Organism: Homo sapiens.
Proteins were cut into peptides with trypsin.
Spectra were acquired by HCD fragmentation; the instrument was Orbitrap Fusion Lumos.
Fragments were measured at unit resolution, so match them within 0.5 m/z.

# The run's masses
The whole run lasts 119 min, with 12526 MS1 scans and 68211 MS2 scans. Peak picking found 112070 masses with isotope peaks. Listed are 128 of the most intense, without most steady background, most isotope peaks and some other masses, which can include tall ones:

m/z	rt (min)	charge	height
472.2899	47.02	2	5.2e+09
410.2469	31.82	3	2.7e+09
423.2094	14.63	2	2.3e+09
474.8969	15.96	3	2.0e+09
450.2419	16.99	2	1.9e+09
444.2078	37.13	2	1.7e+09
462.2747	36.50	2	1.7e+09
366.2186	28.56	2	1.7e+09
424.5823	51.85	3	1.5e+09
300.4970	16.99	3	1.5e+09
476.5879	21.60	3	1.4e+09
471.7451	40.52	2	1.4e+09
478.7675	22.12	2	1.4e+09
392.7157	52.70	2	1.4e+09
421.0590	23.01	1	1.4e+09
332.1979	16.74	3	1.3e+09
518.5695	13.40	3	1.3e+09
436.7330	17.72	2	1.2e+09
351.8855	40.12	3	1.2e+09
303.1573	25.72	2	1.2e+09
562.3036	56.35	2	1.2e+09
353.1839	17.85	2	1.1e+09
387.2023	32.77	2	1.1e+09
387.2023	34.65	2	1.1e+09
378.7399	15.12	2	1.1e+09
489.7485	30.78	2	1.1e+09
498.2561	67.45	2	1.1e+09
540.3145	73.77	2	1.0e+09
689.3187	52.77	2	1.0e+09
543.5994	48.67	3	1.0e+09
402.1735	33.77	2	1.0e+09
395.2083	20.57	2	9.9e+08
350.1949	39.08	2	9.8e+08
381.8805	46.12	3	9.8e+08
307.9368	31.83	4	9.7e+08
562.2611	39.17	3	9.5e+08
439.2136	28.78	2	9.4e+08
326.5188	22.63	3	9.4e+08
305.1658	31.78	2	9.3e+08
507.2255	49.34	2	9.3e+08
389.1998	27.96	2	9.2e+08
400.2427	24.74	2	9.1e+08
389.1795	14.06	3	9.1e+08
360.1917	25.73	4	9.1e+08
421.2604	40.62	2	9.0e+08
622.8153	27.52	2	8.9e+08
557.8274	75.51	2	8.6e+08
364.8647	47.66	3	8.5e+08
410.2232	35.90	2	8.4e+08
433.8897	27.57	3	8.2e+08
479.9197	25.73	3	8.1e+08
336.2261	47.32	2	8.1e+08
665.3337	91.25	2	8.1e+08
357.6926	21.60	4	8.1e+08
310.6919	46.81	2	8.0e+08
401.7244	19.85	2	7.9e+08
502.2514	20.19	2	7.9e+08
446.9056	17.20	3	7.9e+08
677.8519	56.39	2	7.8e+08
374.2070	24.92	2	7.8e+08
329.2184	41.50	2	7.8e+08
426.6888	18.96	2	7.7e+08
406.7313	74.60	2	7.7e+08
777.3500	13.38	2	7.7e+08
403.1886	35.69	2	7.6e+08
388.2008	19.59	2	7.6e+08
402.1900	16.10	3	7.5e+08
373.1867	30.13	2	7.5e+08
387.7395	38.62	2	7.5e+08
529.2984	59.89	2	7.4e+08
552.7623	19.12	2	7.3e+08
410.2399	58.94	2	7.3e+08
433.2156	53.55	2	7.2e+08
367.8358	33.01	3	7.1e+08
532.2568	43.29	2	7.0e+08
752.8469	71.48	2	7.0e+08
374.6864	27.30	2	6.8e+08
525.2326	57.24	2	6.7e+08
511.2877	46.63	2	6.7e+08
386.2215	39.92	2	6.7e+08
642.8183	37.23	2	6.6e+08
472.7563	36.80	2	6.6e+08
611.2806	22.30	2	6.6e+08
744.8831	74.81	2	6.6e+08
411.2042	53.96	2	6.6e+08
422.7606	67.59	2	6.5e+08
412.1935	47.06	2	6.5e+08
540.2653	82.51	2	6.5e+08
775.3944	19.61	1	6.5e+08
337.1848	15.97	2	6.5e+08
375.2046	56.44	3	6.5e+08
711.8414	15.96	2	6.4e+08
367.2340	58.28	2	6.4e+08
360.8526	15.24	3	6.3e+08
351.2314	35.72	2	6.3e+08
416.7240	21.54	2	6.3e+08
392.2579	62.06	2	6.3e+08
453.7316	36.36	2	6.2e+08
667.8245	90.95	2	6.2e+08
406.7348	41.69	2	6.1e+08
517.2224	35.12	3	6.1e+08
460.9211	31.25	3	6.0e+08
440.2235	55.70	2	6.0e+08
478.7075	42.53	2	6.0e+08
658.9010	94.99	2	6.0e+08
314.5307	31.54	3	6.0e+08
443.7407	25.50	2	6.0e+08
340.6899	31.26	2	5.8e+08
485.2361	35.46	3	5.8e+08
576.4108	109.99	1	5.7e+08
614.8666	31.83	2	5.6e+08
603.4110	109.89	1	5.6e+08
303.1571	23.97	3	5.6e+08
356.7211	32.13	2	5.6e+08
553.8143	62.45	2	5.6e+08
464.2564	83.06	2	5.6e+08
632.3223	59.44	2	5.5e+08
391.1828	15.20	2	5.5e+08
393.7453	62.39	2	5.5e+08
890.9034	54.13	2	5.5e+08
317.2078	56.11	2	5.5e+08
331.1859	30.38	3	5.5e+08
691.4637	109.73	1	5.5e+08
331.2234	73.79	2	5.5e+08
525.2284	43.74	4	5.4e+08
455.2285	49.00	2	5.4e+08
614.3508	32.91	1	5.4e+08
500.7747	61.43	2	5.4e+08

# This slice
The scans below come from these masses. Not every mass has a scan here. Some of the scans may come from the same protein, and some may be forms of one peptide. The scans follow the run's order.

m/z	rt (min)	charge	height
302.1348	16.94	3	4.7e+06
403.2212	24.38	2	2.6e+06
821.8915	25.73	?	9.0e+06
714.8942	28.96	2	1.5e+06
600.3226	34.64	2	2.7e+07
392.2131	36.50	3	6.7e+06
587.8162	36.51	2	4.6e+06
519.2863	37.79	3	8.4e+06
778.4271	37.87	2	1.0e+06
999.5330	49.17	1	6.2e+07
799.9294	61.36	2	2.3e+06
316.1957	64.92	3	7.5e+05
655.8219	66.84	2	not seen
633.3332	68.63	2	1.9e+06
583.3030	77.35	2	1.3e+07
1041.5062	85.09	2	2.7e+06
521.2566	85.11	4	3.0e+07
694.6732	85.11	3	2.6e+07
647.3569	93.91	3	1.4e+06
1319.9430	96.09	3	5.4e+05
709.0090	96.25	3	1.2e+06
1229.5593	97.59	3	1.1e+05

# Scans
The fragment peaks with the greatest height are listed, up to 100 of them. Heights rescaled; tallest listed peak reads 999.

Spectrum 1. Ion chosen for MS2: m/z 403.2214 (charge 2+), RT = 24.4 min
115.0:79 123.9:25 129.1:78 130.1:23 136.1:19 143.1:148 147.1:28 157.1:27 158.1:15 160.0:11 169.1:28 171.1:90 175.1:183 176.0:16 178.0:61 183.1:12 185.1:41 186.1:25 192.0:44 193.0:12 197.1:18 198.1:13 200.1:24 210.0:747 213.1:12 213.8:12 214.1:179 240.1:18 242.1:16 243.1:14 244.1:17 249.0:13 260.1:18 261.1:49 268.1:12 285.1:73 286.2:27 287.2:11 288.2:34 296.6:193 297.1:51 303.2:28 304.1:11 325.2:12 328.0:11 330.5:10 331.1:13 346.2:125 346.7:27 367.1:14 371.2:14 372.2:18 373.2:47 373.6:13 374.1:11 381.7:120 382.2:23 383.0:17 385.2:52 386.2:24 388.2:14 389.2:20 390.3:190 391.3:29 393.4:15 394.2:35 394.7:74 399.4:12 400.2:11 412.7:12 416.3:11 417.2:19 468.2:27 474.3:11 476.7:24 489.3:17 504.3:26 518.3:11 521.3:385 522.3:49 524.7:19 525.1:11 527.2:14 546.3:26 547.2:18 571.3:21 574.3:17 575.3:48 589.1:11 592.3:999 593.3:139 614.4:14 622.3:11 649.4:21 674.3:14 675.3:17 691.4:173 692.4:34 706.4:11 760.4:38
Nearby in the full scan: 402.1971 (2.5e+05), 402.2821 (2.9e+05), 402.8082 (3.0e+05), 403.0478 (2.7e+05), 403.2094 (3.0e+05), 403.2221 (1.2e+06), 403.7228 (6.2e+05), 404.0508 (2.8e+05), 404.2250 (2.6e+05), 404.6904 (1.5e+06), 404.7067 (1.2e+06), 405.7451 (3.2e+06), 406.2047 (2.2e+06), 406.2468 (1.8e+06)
Matches:
* (carb)-AVAMSKR, probability 85%
From: RNA-binding protein 14 (RBM14, Q96PK6)
Fragment assignments:
115.0 → b1
157.1 → y1-18
175.1 → y1
214.1 → b2
261.1 → y4(2+)
285.1 → b3
296.6 → y5(2+)
303.2 → y2
346.2 → y6(2+)
373.2 → y3-17
390.3 → y3
391.3 → y3 M+1
504.3 → y4-17
521.3 → y4
522.3 → y4 M+1
575.3 → y5-17
592.3 → y5
593.3 → y5 M+1
691.4 → y6
692.4 → y6 M+1

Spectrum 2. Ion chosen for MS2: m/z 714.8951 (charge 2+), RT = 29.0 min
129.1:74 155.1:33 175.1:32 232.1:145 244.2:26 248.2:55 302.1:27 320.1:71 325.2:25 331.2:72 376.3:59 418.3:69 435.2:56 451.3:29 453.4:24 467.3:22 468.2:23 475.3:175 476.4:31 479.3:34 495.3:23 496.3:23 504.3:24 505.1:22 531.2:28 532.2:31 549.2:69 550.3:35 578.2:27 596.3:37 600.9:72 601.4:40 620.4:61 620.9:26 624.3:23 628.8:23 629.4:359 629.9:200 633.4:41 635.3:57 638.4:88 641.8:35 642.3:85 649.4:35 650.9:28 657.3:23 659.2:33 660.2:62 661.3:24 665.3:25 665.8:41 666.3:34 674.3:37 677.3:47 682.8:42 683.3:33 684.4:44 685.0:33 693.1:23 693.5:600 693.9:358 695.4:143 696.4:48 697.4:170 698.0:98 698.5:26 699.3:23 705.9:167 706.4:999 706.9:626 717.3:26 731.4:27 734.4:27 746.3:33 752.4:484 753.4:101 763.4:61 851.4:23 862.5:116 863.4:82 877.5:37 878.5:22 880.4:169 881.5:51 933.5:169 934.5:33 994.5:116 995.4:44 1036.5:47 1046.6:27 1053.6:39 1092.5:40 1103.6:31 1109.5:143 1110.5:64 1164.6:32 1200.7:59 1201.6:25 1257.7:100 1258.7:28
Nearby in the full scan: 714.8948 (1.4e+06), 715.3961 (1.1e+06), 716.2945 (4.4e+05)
Matches:
* K(carb)GPGLAVQSGDKTK, probability 45%
* (carb)-KGPGLAVQSGDKTK, probability 40%
Localization is not certain.
From: RNA-binding protein 14 (RBM14, Q96PK6)
Fragment assignments (best match):
129.1 → y1-18
248.2 → y2
376.3 → y3
468.2 → a5
479.3 → b5-17
496.3 → b5
629.4 → y13(2+)
635.3 → y6
638.4 → a7
649.4 → b7-17
666.3 → b7
705.9 → p-18(2+)
746.3 → y7-17
763.4 → y7
862.5 → y8
933.5 → y9
934.5 → y9 M+1
1036.5 → b11-17
1046.6 → y10
1053.6 → b11
1103.6 → y11
1164.6 → b12-17
1200.7 → y12
1201.6 → y12 M+1
1257.7 → y13
1258.7 → y13 M+1

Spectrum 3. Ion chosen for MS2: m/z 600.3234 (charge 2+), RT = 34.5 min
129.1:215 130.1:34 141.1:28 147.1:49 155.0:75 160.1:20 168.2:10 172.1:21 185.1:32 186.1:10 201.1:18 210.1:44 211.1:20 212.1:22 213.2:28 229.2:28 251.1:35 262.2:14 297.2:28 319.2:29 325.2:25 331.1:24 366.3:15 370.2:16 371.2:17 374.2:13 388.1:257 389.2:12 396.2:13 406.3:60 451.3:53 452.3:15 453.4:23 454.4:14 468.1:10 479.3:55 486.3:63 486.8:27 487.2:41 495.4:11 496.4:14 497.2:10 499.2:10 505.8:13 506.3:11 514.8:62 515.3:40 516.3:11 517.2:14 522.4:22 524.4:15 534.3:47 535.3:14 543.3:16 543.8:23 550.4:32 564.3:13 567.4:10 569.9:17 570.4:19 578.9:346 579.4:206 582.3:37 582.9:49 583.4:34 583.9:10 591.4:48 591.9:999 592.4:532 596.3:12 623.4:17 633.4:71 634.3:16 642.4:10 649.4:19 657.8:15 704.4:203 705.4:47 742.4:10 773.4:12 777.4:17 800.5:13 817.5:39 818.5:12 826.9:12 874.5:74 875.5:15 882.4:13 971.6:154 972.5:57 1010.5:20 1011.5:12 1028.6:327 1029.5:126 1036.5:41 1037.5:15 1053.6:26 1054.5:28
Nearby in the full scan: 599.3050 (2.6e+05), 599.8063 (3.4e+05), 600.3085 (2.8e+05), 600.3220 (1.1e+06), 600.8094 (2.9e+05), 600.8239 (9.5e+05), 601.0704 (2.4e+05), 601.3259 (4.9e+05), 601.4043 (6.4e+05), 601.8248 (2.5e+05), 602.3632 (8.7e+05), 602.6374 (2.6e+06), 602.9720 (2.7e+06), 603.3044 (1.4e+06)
Matches:
* (carb)-KGPGLAVQSGDK, probability 85%
From: RNA-binding protein 14 (RBM14, Q96PK6)
Fragment assignments:
129.1 → y1-18
147.1 → y1
172.1 → b1
212.1 → b2-17
229.2 → b2
319.2 → y3
388.1 → y4-18
406.3 → y4
479.3 → b5-17
486.3 → y10(2+)
514.8 → y11(2+)
534.3 → y5
535.3 → y5 M+1
550.4 → b6-17
591.4 → p-18(2+)
633.4 → y6
634.3 → y6 M+1
704.4 → y7
705.4 → y7 M+1
817.5 → y8
818.5 → y8 M+1
874.5 → y9
875.5 → y9 M+1
971.6 → y10
972.5 → y10 M+1
1010.5 → y11-18
1028.6 → y11
1029.5 → y11 M+1
1036.5 → b11-17
1037.5 → b11-17 M+1
1053.6 → b11

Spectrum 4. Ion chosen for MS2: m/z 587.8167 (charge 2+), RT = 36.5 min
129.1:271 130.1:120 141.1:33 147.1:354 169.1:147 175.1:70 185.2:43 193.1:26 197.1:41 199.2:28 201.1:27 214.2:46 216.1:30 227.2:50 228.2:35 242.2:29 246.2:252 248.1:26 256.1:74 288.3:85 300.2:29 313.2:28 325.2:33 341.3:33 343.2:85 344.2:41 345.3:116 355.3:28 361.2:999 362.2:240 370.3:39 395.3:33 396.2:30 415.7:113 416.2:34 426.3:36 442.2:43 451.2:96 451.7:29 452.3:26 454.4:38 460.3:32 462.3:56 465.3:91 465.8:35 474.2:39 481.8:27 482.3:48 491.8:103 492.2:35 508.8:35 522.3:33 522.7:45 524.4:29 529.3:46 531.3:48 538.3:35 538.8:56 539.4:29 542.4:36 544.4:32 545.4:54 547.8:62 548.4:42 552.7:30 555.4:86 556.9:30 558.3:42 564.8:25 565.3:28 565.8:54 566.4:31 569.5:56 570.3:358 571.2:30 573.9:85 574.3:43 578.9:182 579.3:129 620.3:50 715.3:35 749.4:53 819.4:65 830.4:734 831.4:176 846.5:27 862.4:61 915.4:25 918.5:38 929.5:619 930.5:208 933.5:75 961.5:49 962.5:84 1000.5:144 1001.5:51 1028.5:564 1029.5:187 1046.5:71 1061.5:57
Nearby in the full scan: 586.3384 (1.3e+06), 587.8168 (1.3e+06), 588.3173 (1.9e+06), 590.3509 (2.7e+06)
Matches:
* GRVIEC(cam)DVVK, probability 99%
From: RNA-binding protein 14 (RBM14, Q96PK6)
Fragment assignments:
129.1 → y1-18
147.1 → y1
197.1 → b2-17
214.2 → b2
246.2 → y2
313.2 → b3
345.3 → y3
415.7 → b7(2+)
426.3 → b4
442.2 → y4-18
460.3 → y4
465.3 → b8(2+)
538.3 → b5-17
555.4 → b5
578.9 → p-18(2+)
620.3 → y5
715.3 → b6
749.4 → y6
830.4 → b7
831.4 → b7 M+1
862.4 → y7
929.5 → b8
930.5 → b8 M+1
961.5 → y8
1000.5 → a9
1028.5 → b9
1029.5 → b9 M+1

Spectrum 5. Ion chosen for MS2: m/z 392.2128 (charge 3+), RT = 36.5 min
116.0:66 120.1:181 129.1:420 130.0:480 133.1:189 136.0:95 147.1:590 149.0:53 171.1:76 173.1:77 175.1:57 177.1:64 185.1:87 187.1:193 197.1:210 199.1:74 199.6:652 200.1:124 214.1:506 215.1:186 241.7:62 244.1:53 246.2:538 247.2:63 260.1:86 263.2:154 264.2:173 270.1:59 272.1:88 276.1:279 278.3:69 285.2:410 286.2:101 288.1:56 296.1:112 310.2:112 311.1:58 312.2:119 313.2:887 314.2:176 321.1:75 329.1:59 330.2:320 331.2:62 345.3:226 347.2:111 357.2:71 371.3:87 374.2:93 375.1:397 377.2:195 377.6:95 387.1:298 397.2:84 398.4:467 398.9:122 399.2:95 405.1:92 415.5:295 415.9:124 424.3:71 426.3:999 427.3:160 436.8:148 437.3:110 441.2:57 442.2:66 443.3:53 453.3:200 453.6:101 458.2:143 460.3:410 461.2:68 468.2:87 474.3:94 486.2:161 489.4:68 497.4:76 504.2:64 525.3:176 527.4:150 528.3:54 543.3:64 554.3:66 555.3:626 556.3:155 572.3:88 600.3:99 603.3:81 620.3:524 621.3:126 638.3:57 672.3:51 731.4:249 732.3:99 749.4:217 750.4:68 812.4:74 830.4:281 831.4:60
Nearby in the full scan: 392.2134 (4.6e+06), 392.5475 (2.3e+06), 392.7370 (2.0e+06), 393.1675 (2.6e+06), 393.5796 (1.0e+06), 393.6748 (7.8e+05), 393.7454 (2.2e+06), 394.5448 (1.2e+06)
Same neutral mass as scan 4, at another charge and at about the same time. Shared peaks include scan 4's b7, b7(2+), y1, y2, y3, y4, y5 and y6.
Matches:
* GRVIEC(cam)DVVK, probability 99%
From: RNA-binding protein 14 (RBM14, Q96PK6)
Fragment assignments:
129.1 → y1-18
147.1 → y1
197.1 → b2-17
214.1 → b2
246.2 → y2
278.3 → b5(2+)
285.2 → a3
313.2 → b3
345.3 → y3
375.1 → y6(2+)
415.9 → b7(2+)
426.3 → b4
427.3 → b4 M+1
460.3 → y4
461.2 → y4 M+1
555.3 → b5
556.3 → b5 M+1
620.3 → y5
621.3 → y5 M+1
749.4 → y6
750.4 → y6 M+1
812.4 → b7-18
830.4 → b7
831.4 → b7 M+1

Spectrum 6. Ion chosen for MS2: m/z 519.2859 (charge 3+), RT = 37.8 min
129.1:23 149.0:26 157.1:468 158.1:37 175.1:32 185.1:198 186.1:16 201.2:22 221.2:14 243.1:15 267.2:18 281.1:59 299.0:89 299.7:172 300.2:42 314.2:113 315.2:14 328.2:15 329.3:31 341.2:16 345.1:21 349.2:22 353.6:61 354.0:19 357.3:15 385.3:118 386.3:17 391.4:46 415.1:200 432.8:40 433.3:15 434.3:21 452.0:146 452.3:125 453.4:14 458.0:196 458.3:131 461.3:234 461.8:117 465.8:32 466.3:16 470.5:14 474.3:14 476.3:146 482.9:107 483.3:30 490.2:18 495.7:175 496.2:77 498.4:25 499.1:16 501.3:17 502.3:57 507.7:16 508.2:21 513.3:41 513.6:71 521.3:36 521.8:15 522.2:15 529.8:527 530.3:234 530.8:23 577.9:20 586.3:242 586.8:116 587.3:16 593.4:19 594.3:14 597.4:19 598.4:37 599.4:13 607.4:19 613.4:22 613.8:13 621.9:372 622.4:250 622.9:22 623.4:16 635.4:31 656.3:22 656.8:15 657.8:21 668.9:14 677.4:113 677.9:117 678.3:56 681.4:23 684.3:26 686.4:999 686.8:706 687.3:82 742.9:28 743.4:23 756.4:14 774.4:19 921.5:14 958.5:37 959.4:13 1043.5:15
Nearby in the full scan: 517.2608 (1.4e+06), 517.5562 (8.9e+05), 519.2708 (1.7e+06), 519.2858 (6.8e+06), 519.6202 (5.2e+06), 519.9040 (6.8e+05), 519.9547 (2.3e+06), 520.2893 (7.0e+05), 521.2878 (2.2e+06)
Matches:
* AIEALHGHELRPGR, probability 99%
From: RNA-binding protein 14 (RBM14, Q96PK6)
Fragment assignments:
157.1 → a2 or y1-18
175.1 → y1
185.1 → b2
299.7 → y5(2+)
314.2 → b3
329.3 → y3
385.3 → b4
386.3 → b4 M+1
415.1 → y11(3+) or b8(2+)
432.8 → y7(2+)
458.0 → y12(3+)
461.3 → y8(2+)
495.7 → y13(3+)
498.4 → b5
529.8 → y9(2+)
586.3 → y10(2+)
598.4 → y5
599.4 → y5 M+1
621.9 → y11(2+)
635.4 → b6
677.4 → y12-18(2+)
686.4 → y12(2+)
742.9 → y13(2+)
958.5 → b9
959.4 → b9 M+1

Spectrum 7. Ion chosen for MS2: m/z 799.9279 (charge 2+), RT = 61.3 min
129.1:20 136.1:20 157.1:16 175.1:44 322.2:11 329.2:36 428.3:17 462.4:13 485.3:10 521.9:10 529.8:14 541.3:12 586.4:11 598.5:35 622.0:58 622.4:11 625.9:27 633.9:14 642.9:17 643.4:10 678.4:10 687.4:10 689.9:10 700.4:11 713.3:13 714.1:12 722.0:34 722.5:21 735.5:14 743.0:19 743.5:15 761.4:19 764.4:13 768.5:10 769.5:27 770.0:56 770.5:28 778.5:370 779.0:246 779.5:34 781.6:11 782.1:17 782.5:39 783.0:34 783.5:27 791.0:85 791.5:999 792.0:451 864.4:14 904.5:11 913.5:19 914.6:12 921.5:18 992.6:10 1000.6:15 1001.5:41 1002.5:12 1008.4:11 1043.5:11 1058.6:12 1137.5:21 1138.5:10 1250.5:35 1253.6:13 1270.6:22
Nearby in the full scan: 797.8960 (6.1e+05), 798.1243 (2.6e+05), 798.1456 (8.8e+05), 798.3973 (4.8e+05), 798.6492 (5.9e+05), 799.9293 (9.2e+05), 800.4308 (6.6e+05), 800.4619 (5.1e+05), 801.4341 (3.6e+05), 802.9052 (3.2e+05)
Compared with scan 6, the neutral mass is about 43.01 Da heavier. Recurring here: scan 6's y1, y5 and y11(2+). Shifted by that mass: scan 6's b9 to 1001.5.
Matches:
* (carb)-AIEALHGHELRPGR, probability 80%
From: RNA-binding protein 14 (RBM14, Q96PK6), if the peptide is right
Fragment assignments:
175.1 → y1
598.5 → y5
622.0 → y11(2+)
791.0 → p-18(2+)
1001.5 → b9
1002.5 → b9 M+1
1270.6 → b11

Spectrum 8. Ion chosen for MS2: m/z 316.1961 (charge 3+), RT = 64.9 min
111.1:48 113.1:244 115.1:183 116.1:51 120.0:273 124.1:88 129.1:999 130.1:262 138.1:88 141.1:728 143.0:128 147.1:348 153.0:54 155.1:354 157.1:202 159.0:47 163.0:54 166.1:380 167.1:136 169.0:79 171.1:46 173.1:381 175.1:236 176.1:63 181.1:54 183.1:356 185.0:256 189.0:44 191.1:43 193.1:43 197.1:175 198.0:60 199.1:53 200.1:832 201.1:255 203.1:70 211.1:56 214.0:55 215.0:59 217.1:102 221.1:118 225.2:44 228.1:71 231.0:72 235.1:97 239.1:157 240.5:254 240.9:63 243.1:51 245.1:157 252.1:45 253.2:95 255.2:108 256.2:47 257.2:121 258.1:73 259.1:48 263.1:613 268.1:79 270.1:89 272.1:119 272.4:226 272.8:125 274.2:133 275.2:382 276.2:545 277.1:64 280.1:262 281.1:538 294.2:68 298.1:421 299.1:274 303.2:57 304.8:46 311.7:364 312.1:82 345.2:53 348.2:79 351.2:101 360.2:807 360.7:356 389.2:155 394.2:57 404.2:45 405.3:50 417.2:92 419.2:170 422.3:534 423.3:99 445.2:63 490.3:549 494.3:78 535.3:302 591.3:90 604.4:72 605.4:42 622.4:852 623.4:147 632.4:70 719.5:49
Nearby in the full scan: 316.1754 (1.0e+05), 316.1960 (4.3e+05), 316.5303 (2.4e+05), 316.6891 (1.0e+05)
Matches:
* NLPSLFKK, probability 99%
From: Exportin-5 (XPO5, Q9HAV4)
Fragment assignments:
120.0 → imm(F)
129.1 → y1-18
138.1 → y2(2+)
147.1 → y1
200.1 → a2
228.1 → b2
257.2 → y2-18
263.1 → b5(2+)
275.2 → y2
311.7 → y5(2+)
360.2 → y6(2+)
394.2 → b4-18
404.2 → y3-18
405.3 → y3-17
422.3 → y3
423.3 → y3 M+1
535.3 → y4
622.4 → y5
623.4 → y5 M+1
719.5 → y6

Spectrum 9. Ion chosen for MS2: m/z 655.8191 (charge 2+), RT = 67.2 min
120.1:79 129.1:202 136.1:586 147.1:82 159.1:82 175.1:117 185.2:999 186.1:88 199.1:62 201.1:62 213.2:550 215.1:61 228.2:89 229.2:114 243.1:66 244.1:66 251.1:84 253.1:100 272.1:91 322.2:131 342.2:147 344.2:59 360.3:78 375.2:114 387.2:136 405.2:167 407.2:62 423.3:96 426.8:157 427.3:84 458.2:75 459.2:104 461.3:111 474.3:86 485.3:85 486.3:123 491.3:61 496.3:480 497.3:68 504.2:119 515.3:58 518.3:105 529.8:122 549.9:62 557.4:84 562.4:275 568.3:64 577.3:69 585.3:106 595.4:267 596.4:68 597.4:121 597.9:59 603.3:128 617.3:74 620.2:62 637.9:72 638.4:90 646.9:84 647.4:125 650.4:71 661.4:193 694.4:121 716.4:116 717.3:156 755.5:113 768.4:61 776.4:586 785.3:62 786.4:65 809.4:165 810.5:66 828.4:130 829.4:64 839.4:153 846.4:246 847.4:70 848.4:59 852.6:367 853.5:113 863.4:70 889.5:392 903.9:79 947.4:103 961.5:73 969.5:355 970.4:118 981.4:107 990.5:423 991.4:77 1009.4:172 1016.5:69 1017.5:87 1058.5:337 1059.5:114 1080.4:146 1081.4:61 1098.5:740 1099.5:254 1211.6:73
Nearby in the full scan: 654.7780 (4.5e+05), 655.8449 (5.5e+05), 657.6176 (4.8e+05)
Matches:
* VIEC(cam)DVVKDYA, probability 99%
From: RNA-binding protein 14 (RBM14, Q96PK6)
Fragment assignments:
136.1 → imm(Y)
185.2 → a2
213.2 → b2
253.1 → y2
342.2 → b3
405.2 → y7(2+)
474.3 → a4
485.3 → y8(2+) or b4-17
496.3 → y4
497.3 → y4 M+1
549.9 → y9(2+)
577.3 → y5-18
595.4 → y5
596.4 → y5 M+1
617.3 → b5
646.9 → p-18(2+)
694.4 → y6
716.4 → b6
809.4 → y7
810.5 → y7 M+1
969.5 → y8
970.4 → y8 M+1
1058.5 → b9
1059.5 → b9 M+1
1098.5 → y9
1099.5 → y9 M+1
1211.6 → y10

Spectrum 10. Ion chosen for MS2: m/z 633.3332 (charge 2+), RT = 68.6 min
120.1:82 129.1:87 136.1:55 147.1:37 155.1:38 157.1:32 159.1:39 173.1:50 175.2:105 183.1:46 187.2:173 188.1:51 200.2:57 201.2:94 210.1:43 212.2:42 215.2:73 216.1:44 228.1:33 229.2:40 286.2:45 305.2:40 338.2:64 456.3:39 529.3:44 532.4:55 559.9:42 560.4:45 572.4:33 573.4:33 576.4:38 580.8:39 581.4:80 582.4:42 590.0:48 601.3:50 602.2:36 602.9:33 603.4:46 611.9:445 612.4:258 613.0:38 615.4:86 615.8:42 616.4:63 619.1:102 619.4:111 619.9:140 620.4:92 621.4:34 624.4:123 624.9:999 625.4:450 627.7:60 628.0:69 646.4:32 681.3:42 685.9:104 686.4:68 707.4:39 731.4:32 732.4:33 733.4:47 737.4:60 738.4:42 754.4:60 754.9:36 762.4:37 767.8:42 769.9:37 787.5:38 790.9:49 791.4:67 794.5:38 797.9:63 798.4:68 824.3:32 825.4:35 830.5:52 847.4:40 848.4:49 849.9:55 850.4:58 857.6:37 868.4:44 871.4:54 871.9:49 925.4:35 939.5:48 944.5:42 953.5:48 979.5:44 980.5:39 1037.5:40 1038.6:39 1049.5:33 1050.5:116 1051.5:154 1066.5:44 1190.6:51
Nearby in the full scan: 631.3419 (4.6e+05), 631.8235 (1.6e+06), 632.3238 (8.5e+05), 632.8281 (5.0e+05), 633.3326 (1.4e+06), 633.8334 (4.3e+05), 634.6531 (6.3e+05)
Matches:
* (carb)-RLSESQLSFR, probability 60%
From: RNA-binding protein 14 (RBM14, Q96PK6), if the peptide is right
Fragment assignments:
120.1 → imm(F)
157.1 → y1-18
175.2 → y1
200.2 → b1
305.2 → y2-17
529.3 → b4
624.4 → p-18(2+)
737.4 → y6
848.4 → y7-18
857.6 → b7
944.5 → b8
953.5 → y8
1049.5 → y9-17
1066.5 → y9

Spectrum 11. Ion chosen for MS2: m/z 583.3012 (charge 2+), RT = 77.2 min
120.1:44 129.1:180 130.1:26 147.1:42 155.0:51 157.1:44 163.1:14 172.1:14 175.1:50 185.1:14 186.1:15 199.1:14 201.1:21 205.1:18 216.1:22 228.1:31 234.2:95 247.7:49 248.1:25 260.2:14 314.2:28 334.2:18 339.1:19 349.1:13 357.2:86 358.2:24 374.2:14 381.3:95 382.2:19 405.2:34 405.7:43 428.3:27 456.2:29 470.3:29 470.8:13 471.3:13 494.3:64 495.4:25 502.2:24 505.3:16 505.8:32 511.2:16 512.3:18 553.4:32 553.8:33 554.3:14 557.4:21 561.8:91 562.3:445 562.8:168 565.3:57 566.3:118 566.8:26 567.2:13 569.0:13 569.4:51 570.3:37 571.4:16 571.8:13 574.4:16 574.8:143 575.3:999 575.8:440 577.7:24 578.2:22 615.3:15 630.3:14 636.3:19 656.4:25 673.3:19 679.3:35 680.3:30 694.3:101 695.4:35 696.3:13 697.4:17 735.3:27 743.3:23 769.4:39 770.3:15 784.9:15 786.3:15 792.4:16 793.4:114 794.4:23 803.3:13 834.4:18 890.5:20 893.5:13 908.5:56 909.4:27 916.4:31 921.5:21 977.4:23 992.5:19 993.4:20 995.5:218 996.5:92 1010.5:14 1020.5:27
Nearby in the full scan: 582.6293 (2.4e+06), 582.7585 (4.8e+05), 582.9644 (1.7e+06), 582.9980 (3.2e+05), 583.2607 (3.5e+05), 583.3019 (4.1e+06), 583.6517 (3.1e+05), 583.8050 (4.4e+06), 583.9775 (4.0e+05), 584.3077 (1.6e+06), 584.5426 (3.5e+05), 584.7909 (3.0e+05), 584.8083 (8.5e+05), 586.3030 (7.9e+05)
Matches:
* (carb)-LAELSDYRR, probability 40%
From: RNA-binding protein 14 (RBM14, Q96PK6), if the peptide is right
Fragment assignments:
129.1 → a1
175.1 → y1
228.1 → b2
314.2 → y2-17
357.2 → b3
358.2 → b3 M+1
470.3 → b4
494.3 → y3
495.4 → y3 M+1
557.4 → b5
679.3 → y5-17
921.5 → y7-17

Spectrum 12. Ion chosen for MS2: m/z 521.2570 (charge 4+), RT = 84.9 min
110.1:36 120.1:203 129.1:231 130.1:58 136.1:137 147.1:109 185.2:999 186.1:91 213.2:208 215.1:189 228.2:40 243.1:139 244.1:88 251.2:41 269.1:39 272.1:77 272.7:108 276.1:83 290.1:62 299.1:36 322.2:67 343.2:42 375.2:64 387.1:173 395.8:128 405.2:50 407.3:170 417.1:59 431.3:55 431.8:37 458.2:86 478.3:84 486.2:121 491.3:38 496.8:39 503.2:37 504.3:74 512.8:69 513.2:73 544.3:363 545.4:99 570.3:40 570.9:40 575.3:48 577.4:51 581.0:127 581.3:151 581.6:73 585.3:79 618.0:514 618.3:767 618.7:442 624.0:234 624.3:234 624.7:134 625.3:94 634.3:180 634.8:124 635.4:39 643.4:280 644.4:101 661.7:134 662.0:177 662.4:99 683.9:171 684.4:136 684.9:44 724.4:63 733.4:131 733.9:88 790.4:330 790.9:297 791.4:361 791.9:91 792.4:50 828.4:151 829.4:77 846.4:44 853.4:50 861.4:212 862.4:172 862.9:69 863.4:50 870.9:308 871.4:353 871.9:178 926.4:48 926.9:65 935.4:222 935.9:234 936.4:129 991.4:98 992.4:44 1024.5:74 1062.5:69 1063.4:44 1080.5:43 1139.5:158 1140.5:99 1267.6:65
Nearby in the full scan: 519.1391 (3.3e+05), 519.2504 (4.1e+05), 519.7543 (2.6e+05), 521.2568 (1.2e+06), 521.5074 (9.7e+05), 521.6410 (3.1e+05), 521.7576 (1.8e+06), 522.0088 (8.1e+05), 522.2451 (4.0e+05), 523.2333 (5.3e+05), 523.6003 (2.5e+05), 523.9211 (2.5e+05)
Compared with scan 9, the neutral mass is about 771.38 Da heavier. The peaks in common include that scan's b2. Shifted by that mass, divided by the ion's charge: that scan's y2 to 1024.5 (y8 here), y4 to 1267.6 (y10 here), y7(2+) to 790.9 (y13(2+) here), y9(2+) to 935.9 (y15(2+) here).
Matches:
* VIEC(cam)DVVKDYAFVHMEK, probability 99%
From: RNA-binding protein 14 (RBM14, Q96PK6)
Fragment assignments:
110.1 → imm(H)
120.1 → imm(F)
129.1 → y1-18
136.1 → imm(Y)
147.1 → y1
185.2 → a2
213.2 → b2
272.7 → y4(2+)
276.1 → y2
322.2 → y5(2+)
395.8 → y6(2+)
407.3 → y3
431.3 → y7(2+)
512.8 → y8(2+)
544.3 → y4
545.4 → y4 M+1
570.3 → y9(2+)
581.0 → y14(3+)
624.0 → y15(3+)
634.3 → y10(2+)
643.4 → y5
644.4 → y5 M+1
683.9 → y11(2+)
733.4 → y12(2+)
790.4 → y6
790.9 → y13(2+)
861.4 → y7
871.4 → y14(2+)
935.9 → y15(2+)
1024.5 → y8
1139.5 → y9
1140.5 → y9 M+1
1267.6 → y10

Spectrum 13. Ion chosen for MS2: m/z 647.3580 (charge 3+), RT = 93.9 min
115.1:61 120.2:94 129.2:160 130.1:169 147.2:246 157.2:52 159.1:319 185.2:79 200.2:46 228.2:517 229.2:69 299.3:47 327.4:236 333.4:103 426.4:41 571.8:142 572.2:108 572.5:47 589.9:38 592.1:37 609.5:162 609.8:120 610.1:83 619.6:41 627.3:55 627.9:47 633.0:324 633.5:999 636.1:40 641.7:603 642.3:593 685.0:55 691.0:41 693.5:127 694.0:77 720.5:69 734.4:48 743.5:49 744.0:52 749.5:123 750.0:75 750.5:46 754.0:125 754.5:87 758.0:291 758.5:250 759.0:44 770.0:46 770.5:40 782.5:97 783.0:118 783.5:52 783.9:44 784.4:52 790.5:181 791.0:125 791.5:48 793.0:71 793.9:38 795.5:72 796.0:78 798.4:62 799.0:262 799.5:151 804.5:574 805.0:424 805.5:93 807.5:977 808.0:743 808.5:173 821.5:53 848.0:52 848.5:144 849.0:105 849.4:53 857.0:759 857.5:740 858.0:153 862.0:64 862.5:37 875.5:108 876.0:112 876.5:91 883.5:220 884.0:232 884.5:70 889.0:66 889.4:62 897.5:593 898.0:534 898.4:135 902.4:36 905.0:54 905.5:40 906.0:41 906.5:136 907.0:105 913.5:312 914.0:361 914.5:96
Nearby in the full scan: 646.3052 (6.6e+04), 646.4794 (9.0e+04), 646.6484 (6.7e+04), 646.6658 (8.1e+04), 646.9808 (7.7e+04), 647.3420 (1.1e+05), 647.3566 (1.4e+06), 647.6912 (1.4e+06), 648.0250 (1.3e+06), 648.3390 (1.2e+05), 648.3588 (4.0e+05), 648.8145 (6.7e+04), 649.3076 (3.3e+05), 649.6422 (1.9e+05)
Matches:
* (carb)-ALVVEMSRPRPLNTWK, probability 90%
From: RNA-binding protein 14 (RBM14, Q96PK6)
Fragment assignments:
115.1 → b1
129.2 → y1-18
130.1 → y1-17
147.2 → y1
159.1 → imm(W)
200.2 → a2
228.2 → b2
299.3 → a3
327.4 → b3
333.4 → y2
426.4 → b4
641.7 → p-18(3+)
693.5 → y11(2+)
754.0 → b13(2+)
758.0 → y12(2+)
758.5 → y6
804.5 → b14(2+)
807.5 → y13(2+)
857.0 → y14(2+)
897.5 → b15(2+)
914.0 → y15(2+)

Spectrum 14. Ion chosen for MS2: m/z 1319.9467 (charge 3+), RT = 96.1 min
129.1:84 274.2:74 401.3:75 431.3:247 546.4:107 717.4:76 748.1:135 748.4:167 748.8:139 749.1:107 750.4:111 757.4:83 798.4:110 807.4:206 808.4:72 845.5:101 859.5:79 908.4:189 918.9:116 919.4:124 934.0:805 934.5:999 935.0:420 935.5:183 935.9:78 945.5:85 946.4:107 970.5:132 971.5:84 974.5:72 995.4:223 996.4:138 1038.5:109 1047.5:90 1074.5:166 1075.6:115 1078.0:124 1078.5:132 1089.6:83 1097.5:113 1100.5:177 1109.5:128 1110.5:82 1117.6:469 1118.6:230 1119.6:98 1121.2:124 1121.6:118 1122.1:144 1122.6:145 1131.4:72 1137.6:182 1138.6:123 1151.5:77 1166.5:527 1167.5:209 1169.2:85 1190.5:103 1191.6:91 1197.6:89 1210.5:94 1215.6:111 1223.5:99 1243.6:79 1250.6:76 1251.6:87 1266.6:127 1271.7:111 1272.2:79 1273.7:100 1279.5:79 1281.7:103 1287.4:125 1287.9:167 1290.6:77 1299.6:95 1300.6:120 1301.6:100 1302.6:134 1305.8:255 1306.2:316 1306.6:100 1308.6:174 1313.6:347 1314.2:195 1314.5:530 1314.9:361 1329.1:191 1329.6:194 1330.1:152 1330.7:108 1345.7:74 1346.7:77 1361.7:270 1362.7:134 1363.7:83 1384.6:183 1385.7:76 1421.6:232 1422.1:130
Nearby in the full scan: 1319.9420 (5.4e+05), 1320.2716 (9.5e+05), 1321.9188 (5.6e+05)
Matches:
* (carb)-TKKPGAGDTAFPGTGGFSATFDYQQAFGNSTGGFDGQAR, probability 30%
From: RNA-binding protein 14 (RBM14, Q96PK6), if the peptide is right
Fragment assignments:
401.3 → b3
431.3 → y4
546.4 → y5
750.4 → y7
798.4 → b8
807.4 → y8
808.4 → y8 M+1
908.4 → y9
970.5 → b10
971.5 → b10 M+1
995.4 → y10
996.4 → y10 M+1
1078.5 → b22(2+)
1100.5 → b11-17
1109.5 → y11
1110.5 → y11 M+1
1117.6 → b11
1118.6 → b11 M+1
1166.5 → y12
1167.5 → y12 M+1
1197.6 → b12-17
1223.5 → b24(2+) or y37-18(3+)
1243.6 → a13
1271.7 → b13
1272.2 → y38(3+)
1287.9 → b25(2+)
1313.6 → y13
1384.6 → y14
1385.7 → y14 M+1

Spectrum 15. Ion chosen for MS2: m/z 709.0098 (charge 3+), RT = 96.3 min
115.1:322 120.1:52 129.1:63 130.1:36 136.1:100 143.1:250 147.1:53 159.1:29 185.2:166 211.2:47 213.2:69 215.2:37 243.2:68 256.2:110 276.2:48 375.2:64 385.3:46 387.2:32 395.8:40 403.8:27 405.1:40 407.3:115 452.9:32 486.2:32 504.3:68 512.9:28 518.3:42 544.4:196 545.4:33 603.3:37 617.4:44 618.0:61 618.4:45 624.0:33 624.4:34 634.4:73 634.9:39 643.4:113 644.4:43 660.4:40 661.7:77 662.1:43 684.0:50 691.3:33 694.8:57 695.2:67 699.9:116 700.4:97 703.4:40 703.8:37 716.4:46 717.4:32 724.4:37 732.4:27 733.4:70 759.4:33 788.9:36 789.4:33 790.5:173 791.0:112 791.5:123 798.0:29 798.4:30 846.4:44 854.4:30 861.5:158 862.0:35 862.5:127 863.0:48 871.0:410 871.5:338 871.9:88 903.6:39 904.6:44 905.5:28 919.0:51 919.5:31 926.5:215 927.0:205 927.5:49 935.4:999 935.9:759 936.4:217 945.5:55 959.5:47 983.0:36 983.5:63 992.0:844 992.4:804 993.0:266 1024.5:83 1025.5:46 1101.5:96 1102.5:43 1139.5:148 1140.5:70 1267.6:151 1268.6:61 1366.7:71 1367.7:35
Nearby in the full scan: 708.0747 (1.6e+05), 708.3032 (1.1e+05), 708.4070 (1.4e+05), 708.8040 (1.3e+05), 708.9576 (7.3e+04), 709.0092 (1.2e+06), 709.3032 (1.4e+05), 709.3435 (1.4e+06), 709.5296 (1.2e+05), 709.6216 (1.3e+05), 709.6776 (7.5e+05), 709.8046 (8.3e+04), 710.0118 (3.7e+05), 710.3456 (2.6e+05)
Compared with scan 12, this peptide measures about 43.01 Da heavier. The peaks in common include scan 12's y8(2+), y9, y10, y10(2+), y11(2+), y13(2+), y14(2+) and y15(2+). Moved by the same mass: scan 12's b2 to 256.2.
Matches:
* (carb)-VIEC(cam)DVVKDYAFVHMEK, probability 85%
From: RNA-binding protein 14 (RBM14, Q96PK6)
Fragment assignments:
115.1 → a1
120.1 → imm(F)
136.1 → imm(Y)
143.1 → b1
147.1 → y1
256.2 → b2
276.2 → y2
385.3 → b3
395.8 → y6(2+)
407.3 → y3
512.9 → y8(2+)
544.4 → y4
634.4 → y10(2+)
643.4 → y5
644.4 → y5 M+1
660.4 → b5
684.0 → y11(2+)
759.4 → b6
790.5 → y6
791.0 → y13(2+)
861.5 → y7
871.0 → y14(2+)
926.5 → y15-18(2+)
935.4 → y15(2+)
992.0 → y16(2+)
1024.5 → y8
1025.5 → y8 M+1
1101.5 → b9
1102.5 → b9 M+1
1139.5 → y9
1140.5 → y9 M+1
1267.6 → y10
1268.6 → y10 M+1
1366.7 → y11
1367.7 → y11 M+1

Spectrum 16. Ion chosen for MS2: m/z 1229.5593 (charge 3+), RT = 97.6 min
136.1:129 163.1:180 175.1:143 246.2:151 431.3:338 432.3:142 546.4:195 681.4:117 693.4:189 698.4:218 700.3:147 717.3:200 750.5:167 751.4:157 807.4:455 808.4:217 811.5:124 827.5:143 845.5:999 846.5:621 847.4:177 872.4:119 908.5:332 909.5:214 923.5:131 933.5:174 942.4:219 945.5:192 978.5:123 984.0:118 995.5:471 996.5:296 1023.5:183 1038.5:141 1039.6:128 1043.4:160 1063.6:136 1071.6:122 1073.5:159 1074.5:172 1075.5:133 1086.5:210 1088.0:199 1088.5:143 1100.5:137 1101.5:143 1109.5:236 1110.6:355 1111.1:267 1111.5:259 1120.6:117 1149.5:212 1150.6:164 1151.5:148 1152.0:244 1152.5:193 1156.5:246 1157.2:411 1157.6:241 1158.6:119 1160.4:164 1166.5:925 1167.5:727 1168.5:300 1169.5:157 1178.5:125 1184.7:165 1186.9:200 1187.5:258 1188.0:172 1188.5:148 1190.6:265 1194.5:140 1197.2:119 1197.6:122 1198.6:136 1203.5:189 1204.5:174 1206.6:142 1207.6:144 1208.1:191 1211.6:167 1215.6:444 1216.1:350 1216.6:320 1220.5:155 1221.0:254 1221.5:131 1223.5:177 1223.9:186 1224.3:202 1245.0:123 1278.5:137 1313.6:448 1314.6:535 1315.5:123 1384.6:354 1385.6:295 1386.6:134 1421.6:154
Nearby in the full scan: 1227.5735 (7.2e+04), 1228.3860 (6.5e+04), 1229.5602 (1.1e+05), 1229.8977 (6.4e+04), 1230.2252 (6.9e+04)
Matches:
* KPGAGDTAFPGTGGFSATFDYQQAFGNSTGGFDGQAR with an M+1 precursor, probability 80%
From: RNA-binding protein 14 (RBM14, Q96PK6), if the peptide is right
Fragment assignments:
136.1 → imm(Y)
175.1 → y1
246.2 → y2
431.3 → y4
546.4 → y5
681.4 → b15(2+) or b8-17
693.4 → y6
698.4 → b8
750.5 → y7
807.4 → y8
808.4 → y8 M+1
845.5 → b9
846.5 → b9 M+1
908.5 → y9
909.5 → y9 M+1
942.4 → b10
978.5 → y10-17
995.5 → y10
996.5 → y10 M+1
1023.5 → b21(2+)
1100.5 → b12
1109.5 → y11
1110.6 → y21-18(2+)
1149.5 → y12-17
1150.6 → y12-17 M+1
1166.5 → y12
1167.5 → y12 M+1
1197.6 → b14-17
1223.5 → p-18(3+)
1313.6 → y13
1384.6 → y14
1385.6 → y14 M+1
1421.6 → y28(2+)

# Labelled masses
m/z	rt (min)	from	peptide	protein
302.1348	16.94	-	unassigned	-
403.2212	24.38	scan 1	(carb)-AVAMSKR	RBM14
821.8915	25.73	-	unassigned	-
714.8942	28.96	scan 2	K(carb)GPGLAVQSGDKTK (site uncertain)	RBM14
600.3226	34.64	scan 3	(carb)-KGPGLAVQSGDK	RBM14
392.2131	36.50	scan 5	GRVIEC(cam)DVVK	RBM14
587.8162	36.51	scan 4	GRVIEC(cam)DVVK	RBM14
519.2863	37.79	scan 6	AIEALHGHELRPGR	RBM14
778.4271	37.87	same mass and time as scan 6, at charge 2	AIEALHGHELRPGR	RBM14
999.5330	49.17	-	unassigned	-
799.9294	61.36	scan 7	(carb)-AIEALHGHELRPGR (uncertain)	RBM14, if the peptide is right
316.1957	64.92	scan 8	NLPSLFKK	XPO5
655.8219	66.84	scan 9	VIEC(cam)DVVKDYA	RBM14
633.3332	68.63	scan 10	(carb)-RLSESQLSFR (uncertain)	RBM14, if the peptide is right
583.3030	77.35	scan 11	(carb)-LAELSDYRR (only a guess)	RBM14, if the peptide is right
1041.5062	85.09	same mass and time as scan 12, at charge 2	VIEC(cam)DVVKDYAFVHMEK	RBM14
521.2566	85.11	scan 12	VIEC(cam)DVVKDYAFVHMEK	RBM14
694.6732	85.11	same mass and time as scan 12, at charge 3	VIEC(cam)DVVKDYAFVHMEK	RBM14
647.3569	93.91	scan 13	(carb)-ALVVEMSRPRPLNTWK	RBM14
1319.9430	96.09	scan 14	(carb)-TKKPGAGDTAFPGTGGFSATFDYQQAFGNSTGGFDGQAR (only a guess)	RBM14, if the peptide is right
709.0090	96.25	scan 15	(carb)-VIEC(cam)DVVKDYAFVHMEK	RBM14
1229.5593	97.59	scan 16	KPGAGDTAFPGTGGFSATFDYQQAFGNSTGGFDGQAR with an M+1 precursor (uncertain)	RBM14, if the peptide is right

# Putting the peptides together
- Scans 1, 2, 3, 4, 5, 6, 9, 12, 13 and 15: 8 peptides of RNA-binding protein 14 (RBM14, Q96PK6). These scans cover residues 51-80, 103-121, 153-166 and 595-601 of its 669 residues. Scans 7, 10, 11, 14 and 16 may belong here too.